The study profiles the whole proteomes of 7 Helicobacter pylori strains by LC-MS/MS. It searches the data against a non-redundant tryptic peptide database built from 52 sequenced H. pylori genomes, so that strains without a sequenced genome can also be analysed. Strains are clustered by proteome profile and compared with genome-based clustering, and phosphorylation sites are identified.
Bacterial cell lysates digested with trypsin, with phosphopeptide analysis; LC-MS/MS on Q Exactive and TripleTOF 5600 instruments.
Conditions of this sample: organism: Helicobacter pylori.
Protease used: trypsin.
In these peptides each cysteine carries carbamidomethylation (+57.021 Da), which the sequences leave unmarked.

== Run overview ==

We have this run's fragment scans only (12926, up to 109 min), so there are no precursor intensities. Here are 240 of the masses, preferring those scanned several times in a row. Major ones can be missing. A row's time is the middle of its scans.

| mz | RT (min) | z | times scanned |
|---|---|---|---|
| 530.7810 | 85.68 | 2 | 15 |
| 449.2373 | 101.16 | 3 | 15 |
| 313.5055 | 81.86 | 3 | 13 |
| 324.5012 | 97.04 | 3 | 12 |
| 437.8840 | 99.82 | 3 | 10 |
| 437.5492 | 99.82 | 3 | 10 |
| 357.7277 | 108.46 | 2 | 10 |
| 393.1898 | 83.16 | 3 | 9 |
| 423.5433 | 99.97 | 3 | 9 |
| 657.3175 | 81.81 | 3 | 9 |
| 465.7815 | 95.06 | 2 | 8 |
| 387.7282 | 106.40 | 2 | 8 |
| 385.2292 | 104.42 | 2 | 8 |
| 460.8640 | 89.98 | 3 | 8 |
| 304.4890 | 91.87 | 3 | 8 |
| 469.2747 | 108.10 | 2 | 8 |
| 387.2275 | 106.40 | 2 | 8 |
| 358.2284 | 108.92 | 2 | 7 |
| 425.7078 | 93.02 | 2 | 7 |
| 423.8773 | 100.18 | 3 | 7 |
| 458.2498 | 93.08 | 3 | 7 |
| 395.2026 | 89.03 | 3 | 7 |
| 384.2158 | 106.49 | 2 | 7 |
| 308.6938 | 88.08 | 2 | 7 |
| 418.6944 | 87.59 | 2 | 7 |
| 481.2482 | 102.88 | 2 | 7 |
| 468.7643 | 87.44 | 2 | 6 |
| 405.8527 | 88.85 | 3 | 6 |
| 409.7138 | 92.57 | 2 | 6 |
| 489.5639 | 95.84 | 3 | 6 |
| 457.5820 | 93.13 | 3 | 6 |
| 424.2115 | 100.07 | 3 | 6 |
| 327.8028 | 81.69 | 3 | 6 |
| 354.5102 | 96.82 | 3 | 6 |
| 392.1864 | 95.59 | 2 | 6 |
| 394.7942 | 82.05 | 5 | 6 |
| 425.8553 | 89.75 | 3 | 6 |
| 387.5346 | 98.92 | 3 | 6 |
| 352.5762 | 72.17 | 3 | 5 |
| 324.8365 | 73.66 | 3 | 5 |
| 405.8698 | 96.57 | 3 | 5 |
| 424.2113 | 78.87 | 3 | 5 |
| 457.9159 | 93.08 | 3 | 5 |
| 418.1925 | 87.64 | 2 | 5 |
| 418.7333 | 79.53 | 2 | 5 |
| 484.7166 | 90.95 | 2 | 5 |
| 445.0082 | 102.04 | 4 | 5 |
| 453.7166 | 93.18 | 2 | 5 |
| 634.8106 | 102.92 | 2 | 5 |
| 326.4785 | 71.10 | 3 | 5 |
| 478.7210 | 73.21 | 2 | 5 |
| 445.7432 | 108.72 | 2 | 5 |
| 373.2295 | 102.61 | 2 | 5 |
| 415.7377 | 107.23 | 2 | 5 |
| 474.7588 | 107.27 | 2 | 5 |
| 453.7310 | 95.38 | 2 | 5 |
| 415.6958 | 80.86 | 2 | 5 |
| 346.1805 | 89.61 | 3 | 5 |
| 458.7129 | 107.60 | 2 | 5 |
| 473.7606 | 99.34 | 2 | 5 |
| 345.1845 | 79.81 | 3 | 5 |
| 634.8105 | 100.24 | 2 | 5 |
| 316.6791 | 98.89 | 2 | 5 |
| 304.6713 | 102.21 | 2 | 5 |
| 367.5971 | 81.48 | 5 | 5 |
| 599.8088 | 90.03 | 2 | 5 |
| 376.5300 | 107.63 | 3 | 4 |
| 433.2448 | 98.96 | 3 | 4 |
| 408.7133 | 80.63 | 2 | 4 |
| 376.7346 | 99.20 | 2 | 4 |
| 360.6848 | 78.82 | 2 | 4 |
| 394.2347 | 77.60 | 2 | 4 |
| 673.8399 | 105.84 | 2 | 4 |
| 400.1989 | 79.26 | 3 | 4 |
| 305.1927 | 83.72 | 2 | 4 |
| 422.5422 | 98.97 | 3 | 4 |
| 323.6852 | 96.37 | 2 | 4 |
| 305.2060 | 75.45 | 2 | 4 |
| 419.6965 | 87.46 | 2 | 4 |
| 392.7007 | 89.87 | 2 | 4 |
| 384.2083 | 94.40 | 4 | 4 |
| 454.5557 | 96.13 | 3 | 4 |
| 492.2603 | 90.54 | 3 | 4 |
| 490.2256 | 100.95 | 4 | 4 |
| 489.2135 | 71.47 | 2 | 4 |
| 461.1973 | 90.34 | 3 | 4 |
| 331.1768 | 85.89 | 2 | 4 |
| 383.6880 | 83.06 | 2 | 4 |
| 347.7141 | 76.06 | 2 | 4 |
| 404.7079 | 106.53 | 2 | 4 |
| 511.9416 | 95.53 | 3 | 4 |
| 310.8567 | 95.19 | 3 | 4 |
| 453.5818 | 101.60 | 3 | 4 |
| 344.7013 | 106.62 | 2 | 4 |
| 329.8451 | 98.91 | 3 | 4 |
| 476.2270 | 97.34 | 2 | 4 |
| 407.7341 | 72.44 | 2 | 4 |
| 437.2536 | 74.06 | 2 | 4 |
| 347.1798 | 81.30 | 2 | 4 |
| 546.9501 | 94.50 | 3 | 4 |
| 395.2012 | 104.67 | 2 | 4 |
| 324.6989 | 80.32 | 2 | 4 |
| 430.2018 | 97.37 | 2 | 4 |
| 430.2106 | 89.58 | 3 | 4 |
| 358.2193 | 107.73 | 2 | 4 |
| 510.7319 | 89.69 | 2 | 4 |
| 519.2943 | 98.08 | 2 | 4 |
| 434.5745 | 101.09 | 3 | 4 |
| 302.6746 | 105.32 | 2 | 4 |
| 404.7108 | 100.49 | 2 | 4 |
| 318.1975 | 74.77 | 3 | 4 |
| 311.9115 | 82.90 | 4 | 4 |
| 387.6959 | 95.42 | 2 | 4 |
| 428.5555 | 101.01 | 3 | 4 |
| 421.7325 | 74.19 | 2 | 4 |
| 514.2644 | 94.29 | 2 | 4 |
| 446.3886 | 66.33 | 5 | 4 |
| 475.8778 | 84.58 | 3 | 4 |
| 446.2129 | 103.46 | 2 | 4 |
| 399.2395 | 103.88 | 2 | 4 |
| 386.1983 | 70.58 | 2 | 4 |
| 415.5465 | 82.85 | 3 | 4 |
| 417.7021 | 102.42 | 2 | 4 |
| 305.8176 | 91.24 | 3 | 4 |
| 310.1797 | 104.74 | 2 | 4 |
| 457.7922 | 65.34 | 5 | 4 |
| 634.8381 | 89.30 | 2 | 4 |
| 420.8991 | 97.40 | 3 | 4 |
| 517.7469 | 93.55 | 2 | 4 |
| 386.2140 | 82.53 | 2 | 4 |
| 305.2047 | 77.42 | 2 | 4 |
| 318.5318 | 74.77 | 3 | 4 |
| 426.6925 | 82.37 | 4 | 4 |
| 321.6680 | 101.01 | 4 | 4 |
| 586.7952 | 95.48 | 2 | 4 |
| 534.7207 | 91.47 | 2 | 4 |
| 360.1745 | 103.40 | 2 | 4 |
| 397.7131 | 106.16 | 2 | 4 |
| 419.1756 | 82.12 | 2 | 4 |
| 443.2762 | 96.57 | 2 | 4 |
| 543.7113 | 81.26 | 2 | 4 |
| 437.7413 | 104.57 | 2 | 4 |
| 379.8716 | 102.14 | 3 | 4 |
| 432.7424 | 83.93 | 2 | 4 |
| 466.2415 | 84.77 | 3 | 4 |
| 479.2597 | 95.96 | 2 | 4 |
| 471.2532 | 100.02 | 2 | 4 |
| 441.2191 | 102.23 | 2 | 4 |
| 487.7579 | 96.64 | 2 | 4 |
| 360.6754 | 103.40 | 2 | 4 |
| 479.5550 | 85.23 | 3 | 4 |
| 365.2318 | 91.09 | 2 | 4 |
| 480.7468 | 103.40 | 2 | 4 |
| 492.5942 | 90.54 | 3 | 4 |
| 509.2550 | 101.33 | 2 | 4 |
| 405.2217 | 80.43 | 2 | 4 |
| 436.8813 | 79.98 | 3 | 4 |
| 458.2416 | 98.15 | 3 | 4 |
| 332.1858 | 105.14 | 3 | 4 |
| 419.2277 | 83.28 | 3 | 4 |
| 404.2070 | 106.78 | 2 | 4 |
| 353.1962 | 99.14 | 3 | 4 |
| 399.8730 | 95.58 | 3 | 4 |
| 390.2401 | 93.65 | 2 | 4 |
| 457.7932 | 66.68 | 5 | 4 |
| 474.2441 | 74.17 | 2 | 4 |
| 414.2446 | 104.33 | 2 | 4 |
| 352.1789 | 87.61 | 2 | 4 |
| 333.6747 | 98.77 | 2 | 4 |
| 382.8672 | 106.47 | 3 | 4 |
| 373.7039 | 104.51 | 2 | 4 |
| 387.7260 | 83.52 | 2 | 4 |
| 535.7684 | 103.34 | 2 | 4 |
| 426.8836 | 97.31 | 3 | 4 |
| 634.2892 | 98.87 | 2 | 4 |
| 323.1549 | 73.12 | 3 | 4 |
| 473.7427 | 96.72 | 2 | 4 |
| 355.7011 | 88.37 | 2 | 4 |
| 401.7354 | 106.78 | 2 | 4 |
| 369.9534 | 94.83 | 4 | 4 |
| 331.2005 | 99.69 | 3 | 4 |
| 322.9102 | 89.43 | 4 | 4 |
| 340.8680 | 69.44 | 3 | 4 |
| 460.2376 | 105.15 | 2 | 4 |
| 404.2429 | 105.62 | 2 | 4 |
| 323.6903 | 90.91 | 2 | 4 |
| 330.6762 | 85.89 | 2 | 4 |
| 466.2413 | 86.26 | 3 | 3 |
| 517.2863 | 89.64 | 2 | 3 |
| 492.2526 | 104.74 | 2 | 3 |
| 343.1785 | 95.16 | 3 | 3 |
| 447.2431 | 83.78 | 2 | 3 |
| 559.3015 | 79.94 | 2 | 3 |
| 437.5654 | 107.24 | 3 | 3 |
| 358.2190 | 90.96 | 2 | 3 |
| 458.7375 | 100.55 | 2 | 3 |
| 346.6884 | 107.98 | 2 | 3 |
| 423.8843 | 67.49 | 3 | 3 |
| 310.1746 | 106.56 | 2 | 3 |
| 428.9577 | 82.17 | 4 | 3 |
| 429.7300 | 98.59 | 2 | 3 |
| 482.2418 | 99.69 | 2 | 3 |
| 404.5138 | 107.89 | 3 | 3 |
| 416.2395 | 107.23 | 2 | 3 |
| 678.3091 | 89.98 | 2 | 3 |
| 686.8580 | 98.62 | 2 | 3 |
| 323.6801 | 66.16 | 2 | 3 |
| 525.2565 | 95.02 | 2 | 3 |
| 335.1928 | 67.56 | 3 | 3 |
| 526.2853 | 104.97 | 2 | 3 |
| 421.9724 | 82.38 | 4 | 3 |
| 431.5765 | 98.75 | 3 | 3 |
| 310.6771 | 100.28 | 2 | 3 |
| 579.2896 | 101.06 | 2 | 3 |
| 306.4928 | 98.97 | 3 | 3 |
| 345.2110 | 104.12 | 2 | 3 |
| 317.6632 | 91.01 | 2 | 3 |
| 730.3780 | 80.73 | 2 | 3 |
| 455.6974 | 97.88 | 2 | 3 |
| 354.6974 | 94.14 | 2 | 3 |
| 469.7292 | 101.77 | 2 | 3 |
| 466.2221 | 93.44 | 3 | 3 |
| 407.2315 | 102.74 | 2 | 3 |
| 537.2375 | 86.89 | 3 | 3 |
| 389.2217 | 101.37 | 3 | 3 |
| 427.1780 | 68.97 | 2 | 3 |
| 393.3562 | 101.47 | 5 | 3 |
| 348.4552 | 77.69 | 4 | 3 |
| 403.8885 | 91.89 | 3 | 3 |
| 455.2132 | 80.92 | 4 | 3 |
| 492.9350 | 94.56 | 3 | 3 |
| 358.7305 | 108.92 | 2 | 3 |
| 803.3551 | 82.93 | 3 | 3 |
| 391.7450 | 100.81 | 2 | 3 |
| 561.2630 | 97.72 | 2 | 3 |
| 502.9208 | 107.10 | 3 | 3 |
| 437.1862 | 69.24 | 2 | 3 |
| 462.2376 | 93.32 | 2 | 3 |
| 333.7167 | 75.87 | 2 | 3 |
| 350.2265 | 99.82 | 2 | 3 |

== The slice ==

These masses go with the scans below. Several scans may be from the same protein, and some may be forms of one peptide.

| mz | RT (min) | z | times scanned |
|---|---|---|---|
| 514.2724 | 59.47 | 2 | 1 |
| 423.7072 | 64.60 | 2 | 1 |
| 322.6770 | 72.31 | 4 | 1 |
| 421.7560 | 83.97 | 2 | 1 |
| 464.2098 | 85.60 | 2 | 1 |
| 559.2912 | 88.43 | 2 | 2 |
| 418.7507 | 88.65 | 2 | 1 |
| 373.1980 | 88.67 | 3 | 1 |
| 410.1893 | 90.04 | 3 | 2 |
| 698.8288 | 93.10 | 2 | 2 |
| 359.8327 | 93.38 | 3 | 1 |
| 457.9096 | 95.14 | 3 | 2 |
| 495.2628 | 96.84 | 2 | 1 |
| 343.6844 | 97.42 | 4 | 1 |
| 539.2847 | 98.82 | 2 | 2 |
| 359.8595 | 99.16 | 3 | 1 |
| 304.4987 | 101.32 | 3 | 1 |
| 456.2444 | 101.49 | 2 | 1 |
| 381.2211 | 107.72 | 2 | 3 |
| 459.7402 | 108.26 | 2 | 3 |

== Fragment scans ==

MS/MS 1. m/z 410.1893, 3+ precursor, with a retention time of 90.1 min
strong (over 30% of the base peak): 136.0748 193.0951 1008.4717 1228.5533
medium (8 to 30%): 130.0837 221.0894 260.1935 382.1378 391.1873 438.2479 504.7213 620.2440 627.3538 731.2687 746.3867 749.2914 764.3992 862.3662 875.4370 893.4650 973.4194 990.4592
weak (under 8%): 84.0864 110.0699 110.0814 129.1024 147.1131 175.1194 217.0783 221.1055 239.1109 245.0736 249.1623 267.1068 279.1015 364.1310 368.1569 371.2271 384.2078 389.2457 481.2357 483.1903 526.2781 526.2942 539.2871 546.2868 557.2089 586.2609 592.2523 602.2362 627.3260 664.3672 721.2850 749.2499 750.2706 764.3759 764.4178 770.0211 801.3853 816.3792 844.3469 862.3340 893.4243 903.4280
Leading candidate: GYDEHTHELK
ID confidence: very strong
Source protein: L-glutamate gamma-semialdehyde dehydrogenase (A0A6F8ESG6)
Fragment ions:
immonium H 110.0699
y1-H2O+ 129.1024
y1-NH3+ 130.0837
immonium Y 136.0748
y1+ 147.1131
a2+ 193.0951
b2+ 221.0894
internal HT 239.1109
internal DE 245.0736
y2+ 260.1935
internal EH 267.1068
internal EHT 368.1569
y3-H2O+ 371.2271
y3+ 389.2457
internal THEL 481.2357
y4+ 526.2942
y9++ 586.2609
y5+ 627.3538
y6-H2O+ 746.3867
y6+ 764.3992
y7-H2O+ 875.4370
y7+ 893.4650
y8-H2O+ 990.4592
y8+ 1008.4717
precursor+ 1228.5533

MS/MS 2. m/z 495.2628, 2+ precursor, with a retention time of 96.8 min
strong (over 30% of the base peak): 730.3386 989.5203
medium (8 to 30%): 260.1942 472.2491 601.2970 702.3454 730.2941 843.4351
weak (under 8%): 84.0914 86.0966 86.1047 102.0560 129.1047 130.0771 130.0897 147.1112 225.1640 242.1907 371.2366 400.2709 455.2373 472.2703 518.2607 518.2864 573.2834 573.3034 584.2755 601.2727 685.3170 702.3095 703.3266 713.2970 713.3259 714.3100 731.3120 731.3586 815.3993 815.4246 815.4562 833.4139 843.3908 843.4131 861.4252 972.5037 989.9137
Leading candidate: RLSDEEIK
ID confidence: very strong
Source protein: DUF2147 domain-containing protein (B0X64_04370, A0A2A6WLZ8)
Fragment ions:
immonium L/I 86.0966
y1+ 147.1112
y2+ 260.1942
b4+ 472.2491
y4+ 518.2864
b5-NH3+ 584.2755
b5+ 601.2970
y6-NH3+ 703.3266
b6-NH3+ 713.2970
b6+ 730.3386
y7-H2O+ 815.4246
y7+ 833.4139
b7+ 843.4131
precursor+ 989.5203

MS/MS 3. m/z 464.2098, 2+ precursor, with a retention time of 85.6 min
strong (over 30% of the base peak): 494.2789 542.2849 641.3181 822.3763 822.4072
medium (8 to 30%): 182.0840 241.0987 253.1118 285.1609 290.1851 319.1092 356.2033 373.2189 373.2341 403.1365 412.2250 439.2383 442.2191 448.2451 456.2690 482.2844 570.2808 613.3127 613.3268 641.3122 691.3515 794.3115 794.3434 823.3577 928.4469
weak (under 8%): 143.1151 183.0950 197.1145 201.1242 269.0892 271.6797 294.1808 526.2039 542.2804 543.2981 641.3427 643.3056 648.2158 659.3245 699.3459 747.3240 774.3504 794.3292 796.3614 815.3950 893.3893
Leading candidate: unassigned

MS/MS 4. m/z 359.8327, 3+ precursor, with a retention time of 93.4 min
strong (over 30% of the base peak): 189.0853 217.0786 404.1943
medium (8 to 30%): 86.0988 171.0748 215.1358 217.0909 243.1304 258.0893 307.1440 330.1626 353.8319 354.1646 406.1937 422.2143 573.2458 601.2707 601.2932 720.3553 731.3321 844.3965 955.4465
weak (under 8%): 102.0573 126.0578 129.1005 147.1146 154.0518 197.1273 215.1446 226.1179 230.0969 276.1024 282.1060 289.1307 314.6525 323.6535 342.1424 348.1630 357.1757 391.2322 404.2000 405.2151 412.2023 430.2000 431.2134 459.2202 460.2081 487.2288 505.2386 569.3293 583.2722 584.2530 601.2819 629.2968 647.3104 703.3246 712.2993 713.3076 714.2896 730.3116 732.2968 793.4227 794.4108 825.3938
Leading candidate: SELENTPCK
ID confidence: very strong
Source protein: a variant or close relative of Isoleucine--tRNA ligase (ileS, A0AAE7P5F0)
Fragment ions:
immonium L/I 86.0988
y1-H2O+ 129.1005
y1+ 147.1146
a2+ 189.0853
internal EL-CO 215.1358
b2+ 217.0786
internal EL 243.1304
internal PC 258.0893
y2-H2O+ 289.1307
y2+ 307.1440
b3+ 330.1626
precursor-H2O+++ 353.8319
precursor-NH3+++ 354.1646
internal LEN 357.1757
y3+ 404.1943
y7++ 431.2134
y4-H2O+ 487.2288
y4+ 505.2386
b5+ 573.2458
y5-H2O+ 601.2707
y6-H2O+ 730.3116
y7-NH3+ 844.3965

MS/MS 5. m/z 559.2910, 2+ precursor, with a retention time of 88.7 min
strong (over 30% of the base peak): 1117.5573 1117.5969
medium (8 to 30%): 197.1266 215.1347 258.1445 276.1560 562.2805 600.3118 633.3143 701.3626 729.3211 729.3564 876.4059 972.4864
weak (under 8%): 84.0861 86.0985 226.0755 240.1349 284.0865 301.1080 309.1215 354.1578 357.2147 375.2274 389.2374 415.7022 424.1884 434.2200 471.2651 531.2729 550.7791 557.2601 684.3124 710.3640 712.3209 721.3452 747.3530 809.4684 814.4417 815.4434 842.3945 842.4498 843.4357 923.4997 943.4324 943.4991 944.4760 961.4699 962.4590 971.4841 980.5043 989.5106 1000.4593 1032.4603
Leading candidate: RLSNEEIEK
ID confidence: very strong
Source protein: Phosphoribosyltransferase (B0X56_04280, A0A2T6SR47)
Fragment ions:
immonium L/I 86.0985
y2-H2O+ 258.1445
y2+ 276.1560
y3+ 389.2374
y7-H2O++ 415.7022
b4+ 471.2651
precursor-NH3++ 550.7791
b5+ 600.3118
a6+ 701.3626
b6-NH3+ 712.3209
b6+ 729.3564
a7+ 814.4417
b7+ 842.4498
y8+ 961.4699
b8+ 971.4841

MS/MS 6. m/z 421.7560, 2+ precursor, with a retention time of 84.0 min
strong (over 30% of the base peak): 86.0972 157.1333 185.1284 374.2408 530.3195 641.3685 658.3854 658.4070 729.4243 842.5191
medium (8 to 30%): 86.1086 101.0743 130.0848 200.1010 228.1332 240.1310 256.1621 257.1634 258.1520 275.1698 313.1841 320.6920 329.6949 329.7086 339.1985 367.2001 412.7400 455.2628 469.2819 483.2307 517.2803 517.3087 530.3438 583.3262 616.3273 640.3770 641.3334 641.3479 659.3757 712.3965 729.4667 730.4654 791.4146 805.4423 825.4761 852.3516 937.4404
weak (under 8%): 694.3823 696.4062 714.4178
Leading candidate: IAQGVVQK
ID confidence: very strong
Source protein: Deoxyuridine 5'-triphosphate nucleotidohydrolase (dut, O25536)
Fragment ions:
immonium L/I 86.0972
y1-NH3+ 130.0848
a2+ 157.1333
b2+ 185.1284
internal AQ 200.1010
internal VQ 228.1332
y2+ 275.1698
b3+ 313.1841
y6++ 329.6949
y3+ 374.2408
b5+ 469.2819
y5+ 530.3195
y6-NH3+ 641.3685
y6+ 658.3854
b7+ 696.4062
y7-NH3+ 712.3965
y7+ 729.4243

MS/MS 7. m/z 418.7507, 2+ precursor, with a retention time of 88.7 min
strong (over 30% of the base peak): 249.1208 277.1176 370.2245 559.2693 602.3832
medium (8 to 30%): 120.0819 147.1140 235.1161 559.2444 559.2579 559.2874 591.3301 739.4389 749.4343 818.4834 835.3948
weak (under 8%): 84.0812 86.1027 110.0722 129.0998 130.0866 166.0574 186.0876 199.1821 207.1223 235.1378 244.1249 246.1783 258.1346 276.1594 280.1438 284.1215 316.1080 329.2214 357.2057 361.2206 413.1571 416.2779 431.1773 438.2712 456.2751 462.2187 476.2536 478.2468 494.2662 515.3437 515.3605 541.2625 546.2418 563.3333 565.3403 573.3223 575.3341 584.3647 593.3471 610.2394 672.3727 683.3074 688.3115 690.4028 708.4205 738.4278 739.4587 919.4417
Leading candidate: PHSVGLVK
ID confidence: very strong
Source protein: Deoxyuridine 5'-triphosphate nucleotidohydrolase (dut, O25536)
Fragment ions:
immonium K-NH3 84.0812
immonium H 110.0722
y1-NH3+ 130.0866
y1+ 147.1140
a2+ 207.1223
b2+ 235.1161
y2+ 246.1783
y7-H2O++ 361.2206
y7++ 370.2245
b5+ 478.2468
y5+ 515.3605
a6+ 563.3333
b6-H2O+ 573.3223
b6+ 591.3301
y6+ 602.3832
b7-H2O+ 672.3727
b7+ 690.4028
y7+ 739.4389

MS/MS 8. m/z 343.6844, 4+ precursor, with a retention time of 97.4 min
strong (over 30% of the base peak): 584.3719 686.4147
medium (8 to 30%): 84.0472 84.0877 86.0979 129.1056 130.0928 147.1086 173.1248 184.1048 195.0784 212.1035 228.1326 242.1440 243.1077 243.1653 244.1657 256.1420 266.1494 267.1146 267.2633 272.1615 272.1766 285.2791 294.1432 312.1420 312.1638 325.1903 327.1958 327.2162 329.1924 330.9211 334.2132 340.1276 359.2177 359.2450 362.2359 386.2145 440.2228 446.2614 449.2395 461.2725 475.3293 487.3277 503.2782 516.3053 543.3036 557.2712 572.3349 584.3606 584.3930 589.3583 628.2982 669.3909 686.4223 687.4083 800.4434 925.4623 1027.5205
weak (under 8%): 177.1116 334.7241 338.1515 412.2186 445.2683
Leading candidate: ESLQNNPNLSKK
ID confidence: strong
Source protein: Hydrogenase/urease maturation factor HypB (hypB, Q9ZKU8)
Fragment ions:
immonium L/I 86.0979
y3+ 362.2359
y8-NH3++ 449.2395
y4+ 475.3293
y5-NH3+ 572.3349
y5+ 589.3583
y6-NH3+ 669.3909
y6+ 686.4223

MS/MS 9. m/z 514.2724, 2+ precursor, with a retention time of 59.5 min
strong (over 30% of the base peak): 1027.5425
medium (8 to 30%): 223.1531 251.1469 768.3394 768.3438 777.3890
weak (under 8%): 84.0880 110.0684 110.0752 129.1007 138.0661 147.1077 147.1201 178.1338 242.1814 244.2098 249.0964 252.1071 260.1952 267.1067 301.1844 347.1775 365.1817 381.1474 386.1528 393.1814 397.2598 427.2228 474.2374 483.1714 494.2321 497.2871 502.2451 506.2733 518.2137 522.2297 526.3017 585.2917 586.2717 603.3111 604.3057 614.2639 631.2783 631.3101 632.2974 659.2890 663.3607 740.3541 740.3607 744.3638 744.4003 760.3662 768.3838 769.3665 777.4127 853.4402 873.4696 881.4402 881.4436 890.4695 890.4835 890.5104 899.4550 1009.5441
Leading candidate: HLNHEHLK
ID confidence: very strong
Source protein: Glutamate--tRNA ligase (gltX1, A0AAD1DEE9)
Fragment ions:
immonium H 110.0684
y1-H2O+ 129.1007
a2+ 223.1531
b2+ 251.1469
y2+ 260.1952
b3-H2O+ 347.1775
internal NHE 381.1474
y3+ 397.2598
internal LNHE 494.2321
b4+ 502.2451
y4+ 526.3017
b5-NH3+ 614.2639
y5+ 663.3607
a6+ 740.3541
y6-NH3+ 760.3662
b6+ 768.3438
y6+ 777.3890
a7+ 853.4402
y7-NH3+ 873.4696
b7+ 881.4402
y7+ 890.4835
precursor+ 1027.5425

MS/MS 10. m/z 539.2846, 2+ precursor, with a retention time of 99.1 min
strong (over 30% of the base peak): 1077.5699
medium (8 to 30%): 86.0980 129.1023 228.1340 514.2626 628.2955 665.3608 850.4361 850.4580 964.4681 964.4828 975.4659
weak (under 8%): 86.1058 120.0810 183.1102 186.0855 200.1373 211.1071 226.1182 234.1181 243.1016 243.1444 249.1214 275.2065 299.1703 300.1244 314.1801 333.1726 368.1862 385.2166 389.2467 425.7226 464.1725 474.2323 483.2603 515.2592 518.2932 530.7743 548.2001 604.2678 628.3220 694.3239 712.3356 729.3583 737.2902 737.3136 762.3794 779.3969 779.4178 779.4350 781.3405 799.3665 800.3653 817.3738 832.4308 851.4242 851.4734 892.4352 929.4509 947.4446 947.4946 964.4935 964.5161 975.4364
Leading candidate: INANFENKK
ID confidence: very strong
Source protein: ParB/RepB/Spo0J family partition protein (EC574_07575, A0A438ZE14)
Fragment ions:
immonium L/I 86.0980
immonium F 120.0810
y1-H2O+ 129.1023
a2+ 200.1373
b2-NH3+ 211.1071
b2+ 228.1340
y2+ 275.2065
b3+ 299.1703
y3+ 389.2467
y7++ 425.7226
y8-NH3++ 474.2323
y4+ 518.2932
precursor-NH3++ 530.7743
y5+ 665.3608
y6-NH3+ 762.3794
y6+ 779.3969
y7-H2O+ 832.4308
y7+ 850.4361
y8-NH3+ 947.4446
y8+ 964.4828
precursor+ 1077.5699

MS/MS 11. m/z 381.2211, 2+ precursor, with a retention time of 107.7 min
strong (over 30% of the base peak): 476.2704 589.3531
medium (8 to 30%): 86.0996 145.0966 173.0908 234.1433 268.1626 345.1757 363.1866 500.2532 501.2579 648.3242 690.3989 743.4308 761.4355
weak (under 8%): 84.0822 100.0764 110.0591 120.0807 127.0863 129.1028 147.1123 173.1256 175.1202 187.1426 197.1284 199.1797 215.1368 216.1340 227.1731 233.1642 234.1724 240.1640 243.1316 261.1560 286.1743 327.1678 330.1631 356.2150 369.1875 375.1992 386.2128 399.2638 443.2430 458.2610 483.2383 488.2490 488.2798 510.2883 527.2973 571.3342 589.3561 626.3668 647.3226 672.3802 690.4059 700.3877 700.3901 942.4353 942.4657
Leading candidate: ATILESK
ID confidence: very strong
Source protein: Phenylalanine--tRNA ligase beta subunit (pheT, P56145)
Fragment ions:
y1-H2O+ 129.1028
a2+ 145.0966
y1+ 147.1123
b2+ 173.0908
y2-H2O+ 216.1340
y2+ 234.1433
b3-H2O+ 268.1626
b3+ 286.1743
internal LES 330.1631
y3-H2O+ 345.1757
internal ILE 356.2150
y3+ 363.1866
b4+ 399.2638
y4-H2O+ 458.2610
y4+ 476.2704
b5-H2O+ 510.2883
y5-H2O+ 571.3342
y5+ 589.3561
y6-H2O+ 672.3802
y6+ 690.4059
precursor+ 761.4355

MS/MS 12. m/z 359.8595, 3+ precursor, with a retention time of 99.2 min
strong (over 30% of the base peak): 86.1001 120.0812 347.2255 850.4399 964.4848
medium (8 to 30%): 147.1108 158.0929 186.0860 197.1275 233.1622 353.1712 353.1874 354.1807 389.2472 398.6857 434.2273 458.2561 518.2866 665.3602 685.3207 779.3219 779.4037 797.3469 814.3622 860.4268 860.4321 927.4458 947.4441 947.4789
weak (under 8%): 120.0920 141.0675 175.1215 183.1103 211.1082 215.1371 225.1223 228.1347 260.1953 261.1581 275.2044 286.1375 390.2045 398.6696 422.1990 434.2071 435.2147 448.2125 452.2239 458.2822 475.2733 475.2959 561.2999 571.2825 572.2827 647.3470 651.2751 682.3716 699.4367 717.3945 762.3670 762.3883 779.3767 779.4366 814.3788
Same neutral mass as scan 10, at another charge and at about the same time. Recurring here: that scan's b2+, y2+, y3+, y4+, y5+, y6+, y7+ and y8+.
Leading candidate: INANFENKK
ID confidence: very strong
Source protein: ParB/RepB/Spo0J family partition protein (EC574_07575, A0A438ZE14)
Fragment ions:
immonium F 120.0812
y1+ 147.1108
b2-NH3+ 211.1082
b2+ 228.1347
y2+ 275.2044
precursor-NH3+++ 354.1807
y3+ 389.2472
y6++ 390.2045
y4+ 518.2866
y5-H2O+ 647.3470
y5+ 665.3602
y6-NH3+ 762.3883
y6+ 779.4037
y7+ 850.4399
y8-NH3+ 947.4441
y8+ 964.4848

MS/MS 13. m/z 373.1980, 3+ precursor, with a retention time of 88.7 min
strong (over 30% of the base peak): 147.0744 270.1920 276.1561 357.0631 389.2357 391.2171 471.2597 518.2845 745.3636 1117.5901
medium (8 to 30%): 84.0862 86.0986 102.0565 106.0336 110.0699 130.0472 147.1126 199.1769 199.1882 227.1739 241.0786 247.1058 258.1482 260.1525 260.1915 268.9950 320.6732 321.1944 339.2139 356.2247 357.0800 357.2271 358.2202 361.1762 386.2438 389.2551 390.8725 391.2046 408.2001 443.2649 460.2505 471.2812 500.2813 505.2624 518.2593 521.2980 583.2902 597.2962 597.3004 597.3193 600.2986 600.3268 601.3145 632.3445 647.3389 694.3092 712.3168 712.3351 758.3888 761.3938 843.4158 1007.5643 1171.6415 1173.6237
The same neutral mass as scan 5, in a different charge state and at about the same time. Recurring here: scan 5's b4+, b5+, y2+ and y3+.
Leading candidate: RLSNEEIEK
ID confidence: very strong
Source protein: Phosphoribosyltransferase (B0X56_04280, A0A2T6SR47)
Fragment ions:
immonium L/I 86.0986
y1+ 147.1126
y2-H2O+ 258.1482
b2+ 270.1920
y2+ 276.1561
b3-H2O+ 339.2139
b3+ 357.2271
y3+ 389.2357
b4+ 471.2597
y4-H2O+ 500.2813
y4+ 518.2845
b5-NH3+ 583.2902
b5+ 600.2986
b6-NH3+ 712.3351
precursor+ 1117.5901

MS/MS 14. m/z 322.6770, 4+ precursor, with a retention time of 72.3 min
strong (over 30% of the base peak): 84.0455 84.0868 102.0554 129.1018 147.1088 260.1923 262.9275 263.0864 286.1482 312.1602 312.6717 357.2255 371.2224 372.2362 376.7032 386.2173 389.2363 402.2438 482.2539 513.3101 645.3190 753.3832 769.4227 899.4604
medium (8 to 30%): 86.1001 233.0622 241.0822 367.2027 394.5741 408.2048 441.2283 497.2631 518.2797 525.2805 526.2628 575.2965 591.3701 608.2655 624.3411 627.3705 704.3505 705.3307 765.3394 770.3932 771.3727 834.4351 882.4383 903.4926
Leading candidate: REVKQEEEIK
ID confidence: very strong
Source protein: Flagellar biosynthesis protein FlhF (flhF, O25679)
Fragment ions:
immonium E 102.0554
y1-H2O+ 129.1018
y1+ 147.1088
y2+ 260.1923
b2+ 286.1482
b5-NH3++ 312.6717
a3+ 357.2255
b3-H2O+ 367.2027
y3-H2O+ 371.2224
b6-H2O++ 376.7032
y3+ 389.2363
b7-H2O++ 441.2283
b4+ 513.3101
y4+ 518.2797
b5-NH3+ 624.3411
b6-NH3+ 753.3832
b7-NH3+ 882.4383
b7+ 899.4604

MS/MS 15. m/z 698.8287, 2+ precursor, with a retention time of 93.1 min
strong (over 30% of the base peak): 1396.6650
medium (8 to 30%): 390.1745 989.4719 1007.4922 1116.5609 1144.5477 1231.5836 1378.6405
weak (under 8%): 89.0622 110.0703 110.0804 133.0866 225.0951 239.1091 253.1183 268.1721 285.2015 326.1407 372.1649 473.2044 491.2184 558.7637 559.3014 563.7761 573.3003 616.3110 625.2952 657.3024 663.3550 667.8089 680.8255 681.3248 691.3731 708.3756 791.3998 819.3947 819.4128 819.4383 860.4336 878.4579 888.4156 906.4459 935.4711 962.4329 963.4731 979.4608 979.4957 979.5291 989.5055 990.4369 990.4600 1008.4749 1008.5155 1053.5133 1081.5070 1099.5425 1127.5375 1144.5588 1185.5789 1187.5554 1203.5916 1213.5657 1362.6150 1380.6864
Leading candidate: KRENYQSTHSF
ID confidence: very strong
Source protein: Hydrogenase/urease maturation factor HypB (hypB, Q9ZKU8)
Fragment ions:
immonium H 110.0703
y2+ 253.1183
b2-NH3+ 268.1721
b2+ 285.2015
y3-H2O+ 372.1649
y3+ 390.1745
y4+ 491.2184
b9-H2O++ 563.7761
b6+ 819.4128
b7+ 906.4459
a8+ 979.4957
b8-H2O+ 989.4719
b8-NH3+ 990.4600
b8+ 1007.4922
a9+ 1116.5609
b9-NH3+ 1127.5375
b9+ 1144.5477
a10+ 1203.5916
b10-H2O+ 1213.5657
b10+ 1231.5836
precursor+ 1396.6650

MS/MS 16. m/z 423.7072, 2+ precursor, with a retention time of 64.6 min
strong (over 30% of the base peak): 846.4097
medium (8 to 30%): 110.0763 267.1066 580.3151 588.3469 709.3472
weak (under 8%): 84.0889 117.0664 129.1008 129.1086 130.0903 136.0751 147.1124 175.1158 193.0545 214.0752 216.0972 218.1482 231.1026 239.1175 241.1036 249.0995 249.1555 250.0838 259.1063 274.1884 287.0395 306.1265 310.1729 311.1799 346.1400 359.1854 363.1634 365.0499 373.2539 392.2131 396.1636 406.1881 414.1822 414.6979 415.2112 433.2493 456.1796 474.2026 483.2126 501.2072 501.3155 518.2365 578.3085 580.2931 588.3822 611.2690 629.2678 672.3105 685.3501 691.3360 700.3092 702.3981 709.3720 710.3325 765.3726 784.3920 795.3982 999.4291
Leading candidate: HEFSQAK
ID confidence: very strong
Source protein: L-glutamate gamma-semialdehyde dehydrogenase (A0A6F8ESG6)
Fragment ions:
y1-H2O+ 129.1008
y1+ 147.1124
y2+ 218.1482
a2+ 239.1175
b2-H2O+ 249.0995
b2+ 267.1066
b5-H2O++ 306.1265
internal FSQ 363.1634
b3-H2O+ 396.1636
b3+ 414.1822
precursor-H2O++ 414.6979
b4+ 501.2072
y5+ 580.3151
b5-H2O+ 611.2690
b5+ 629.2678
a6+ 672.3105
y6-H2O+ 691.3360
b6+ 700.3092
y6+ 709.3472
precursor+ 846.4097

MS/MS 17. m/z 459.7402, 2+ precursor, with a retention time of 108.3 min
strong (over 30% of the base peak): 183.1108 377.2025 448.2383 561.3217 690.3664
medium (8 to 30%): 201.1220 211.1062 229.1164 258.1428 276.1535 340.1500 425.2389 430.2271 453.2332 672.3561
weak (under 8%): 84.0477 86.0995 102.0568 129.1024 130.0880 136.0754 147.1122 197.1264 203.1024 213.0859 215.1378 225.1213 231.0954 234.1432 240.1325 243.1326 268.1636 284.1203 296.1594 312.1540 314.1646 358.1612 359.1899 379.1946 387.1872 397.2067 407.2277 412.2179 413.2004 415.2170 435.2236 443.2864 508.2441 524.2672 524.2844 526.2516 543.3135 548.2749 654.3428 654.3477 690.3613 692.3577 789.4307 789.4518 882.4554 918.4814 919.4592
Leading candidate: EVEIATEK
ID confidence: very strong
Source protein: HAD-IA family hydrolase (F7218_05760, A0A7K1P1K4)
Fragment ions:
a1+ 102.0568
y1-H2O+ 129.1024
y1-NH3+ 130.0880
y1+ 147.1122
a2+ 201.1220
internal TE-CO 203.1024
b2-H2O+ 211.1062
internal TE-H2O 213.0859
internal EI-CO 215.1378
internal EI-H2O 225.1213
b2+ 229.1164
internal TE 231.0954
internal EI 243.1326
y2-H2O+ 258.1428
y2+ 276.1535
b3-H2O+ 340.1500
b3+ 358.1612
y3-H2O+ 359.1899
y3+ 377.2025
internal EIAT 415.2170
y4-H2O+ 430.2271
y4+ 448.2383
b4-H2O+ 453.2332
b5-H2O+ 524.2672
y5-H2O+ 543.3135
y5+ 561.3217
y6-H2O+ 672.3561
y6+ 690.3664
y7+ 789.4307

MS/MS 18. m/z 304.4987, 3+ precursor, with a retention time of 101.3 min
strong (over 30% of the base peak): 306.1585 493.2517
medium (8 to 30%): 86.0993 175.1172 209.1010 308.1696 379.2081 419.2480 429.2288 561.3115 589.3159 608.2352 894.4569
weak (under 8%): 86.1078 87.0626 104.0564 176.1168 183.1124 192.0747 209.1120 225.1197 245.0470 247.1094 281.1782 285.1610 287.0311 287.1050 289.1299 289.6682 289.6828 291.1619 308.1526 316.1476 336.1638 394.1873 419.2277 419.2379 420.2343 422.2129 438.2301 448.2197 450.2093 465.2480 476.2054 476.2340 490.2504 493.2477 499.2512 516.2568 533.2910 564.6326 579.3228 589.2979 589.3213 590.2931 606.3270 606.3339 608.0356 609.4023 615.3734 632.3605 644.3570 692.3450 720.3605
Leading candidate: AHVANIMR
ID confidence: very strong
Source protein: ParB/RepB/Spo0J family partition protein (EC574_07575, A0A438ZE14)
Fragment ions:
immonium L/I 86.0993
y1+ 175.1172
b2+ 209.1010
y2-NH3+ 289.1299
y2+ 306.1585
b3+ 308.1696
b4+ 379.2081
y3+ 419.2480
internal HVAN 422.2129
b5-NH3+ 476.2340
b5+ 493.2517
y4-NH3+ 516.2568
y4+ 533.2910
b6-NH3+ 589.3159
b6+ 606.3339
b7-NH3+ 720.3605

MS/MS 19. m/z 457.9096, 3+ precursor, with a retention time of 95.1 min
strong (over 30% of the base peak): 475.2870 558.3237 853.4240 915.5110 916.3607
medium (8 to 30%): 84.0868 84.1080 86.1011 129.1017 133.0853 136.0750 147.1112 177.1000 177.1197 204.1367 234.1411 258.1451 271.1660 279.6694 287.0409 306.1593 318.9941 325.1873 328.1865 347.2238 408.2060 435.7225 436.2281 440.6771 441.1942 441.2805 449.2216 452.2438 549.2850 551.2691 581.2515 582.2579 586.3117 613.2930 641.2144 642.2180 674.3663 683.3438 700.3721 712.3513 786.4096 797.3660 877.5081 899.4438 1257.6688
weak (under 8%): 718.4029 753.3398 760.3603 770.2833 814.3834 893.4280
Leading candidate: KESLQNNPNLSK
ID confidence: very strong
Source protein: Hydrogenase/urease maturation factor HypB (hypB, Q9ZKU8)
Fragment ions:
y1-H2O+ 129.1017
y1+ 147.1112
y2+ 234.1411
b2+ 258.1451
y5++ 279.6694
internal PNL 325.1873
y3+ 347.2238
y8-NH3++ 449.2216
precursor-NH3+++ 452.2438
y10-NH3++ 549.2850
y5+ 558.3237
b5+ 586.3117
b6-NH3+ 683.3438
b6+ 700.3721
y7+ 786.4096
b7-NH3+ 797.3660

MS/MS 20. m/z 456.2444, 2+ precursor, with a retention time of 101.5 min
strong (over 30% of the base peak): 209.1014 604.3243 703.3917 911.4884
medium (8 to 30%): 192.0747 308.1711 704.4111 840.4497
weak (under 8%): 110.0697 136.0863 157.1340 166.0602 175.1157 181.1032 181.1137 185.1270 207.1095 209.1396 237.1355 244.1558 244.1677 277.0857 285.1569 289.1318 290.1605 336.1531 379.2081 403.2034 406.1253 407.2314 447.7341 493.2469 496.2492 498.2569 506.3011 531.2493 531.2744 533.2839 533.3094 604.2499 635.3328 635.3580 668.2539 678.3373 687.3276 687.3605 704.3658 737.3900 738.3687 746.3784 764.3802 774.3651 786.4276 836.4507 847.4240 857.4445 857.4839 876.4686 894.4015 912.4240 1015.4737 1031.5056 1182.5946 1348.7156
Same neutral mass as scan 18, in a different charge state and at about the same time. The peaks in common include scan 18's b2+, b3+, b4+, b5+, y1+ and y4+.
Leading candidate: AHVANIMR
ID confidence: very strong
Source protein: ParB/RepB/Spo0J family partition protein (EC574_07575, A0A438ZE14)
Fragment ions:
immonium H 110.0697
y1+ 175.1157
b4-H2O++ 181.1032
b2+ 209.1014
internal HV-CO 209.1396
internal HV 237.1355
internal VAN 285.1569
y2-NH3+ 289.1318
b3-H2O+ 290.1605
b3+ 308.1711
b4+ 379.2081
precursor-NH3++ 447.7341
b5+ 493.2469
y4+ 533.2839
y5+ 604.3243
y6+ 703.3917
y7+ 840.4497
precursor+ 911.4884

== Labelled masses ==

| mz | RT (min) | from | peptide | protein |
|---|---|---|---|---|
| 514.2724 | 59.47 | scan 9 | HLNHEHLK | gltX1 |
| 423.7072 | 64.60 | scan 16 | HEFSQAK | L-glutamate gamma-semialdehyde dehydrogenase (A0A6F8ESG6) |
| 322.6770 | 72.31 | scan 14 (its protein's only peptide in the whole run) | REVKQEEEIK | flhF (rests on one peptide) |
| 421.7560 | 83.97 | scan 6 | IAQGVVQK | dut |
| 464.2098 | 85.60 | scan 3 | unlabelled | - |
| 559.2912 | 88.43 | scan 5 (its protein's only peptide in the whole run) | RLSNEEIEK | Phosphoribosyltransferase (A0A2T6SR47) (rests on one peptide) |
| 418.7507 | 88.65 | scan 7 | PHSVGLVK | dut |
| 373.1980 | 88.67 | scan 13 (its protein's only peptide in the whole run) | RLSNEEIEK | Phosphoribosyltransferase (A0A2T6SR47) (rests on one peptide) |
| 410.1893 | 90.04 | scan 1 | GYDEHTHELK | L-glutamate gamma-semialdehyde dehydrogenase (A0A6F8ESG6) |
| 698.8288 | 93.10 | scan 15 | KRENYQSTHSF | hypB |
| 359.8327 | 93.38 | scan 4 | SELENTPCK | a variant or close relative of ileS |
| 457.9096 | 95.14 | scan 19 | KESLQNNPNLSK | hypB |
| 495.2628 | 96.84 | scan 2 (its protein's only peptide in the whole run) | RLSDEEIK | DUF2147 domain-containing protein (A0A2A6WLZ8) (rests on one peptide) |
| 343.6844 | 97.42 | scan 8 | ESLQNNPNLSKK | hypB |
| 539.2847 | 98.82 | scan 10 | INANFENKK | ParB/RepB/Spo0J family partition protein (A0A438ZE14) |
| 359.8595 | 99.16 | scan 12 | INANFENKK | ParB/RepB/Spo0J family partition protein (A0A438ZE14) |
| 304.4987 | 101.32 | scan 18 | AHVANIMR | ParB/RepB/Spo0J family partition protein (A0A438ZE14) |
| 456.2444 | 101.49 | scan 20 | AHVANIMR | ParB/RepB/Spo0J family partition protein (A0A438ZE14) |
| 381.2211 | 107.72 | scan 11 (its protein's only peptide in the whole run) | ATILESK | pheT (rests on one peptide) |
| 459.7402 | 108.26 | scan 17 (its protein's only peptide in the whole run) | EVEIATEK | HAD-IA family hydrolase (A0A7K1P1K4) (rests on one peptide) |

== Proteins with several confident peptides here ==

- Scans 1 and 16: 2 peptides of L-glutamate gamma-semialdehyde dehydrogenase (A0A6F8ESG6). These scans cover residues 990-999 and 1014-1020 of its 1185 residues.
- Scans 6 and 7: 2 peptides of Deoxyuridine 5'-triphosphate nucleotidohydrolase (dut, O25536). These scans cover residues 37-44 and 108-115 of its 145 residues.
- Scans 8, 15 and 19: 3 peptides of Hydrogenase/urease maturation factor HypB (hypB, Q9ZKU8). These scans cover residues 6-18 and 232-242 of its 242 residues.
- Scans 10, 12, 18 and 20: 2 peptides of ParB/RepB/Spo0J family partition protein (EC574_07575, A0A438ZE14). These scans cover residues 160-167 and 226-234 of its 290 residues.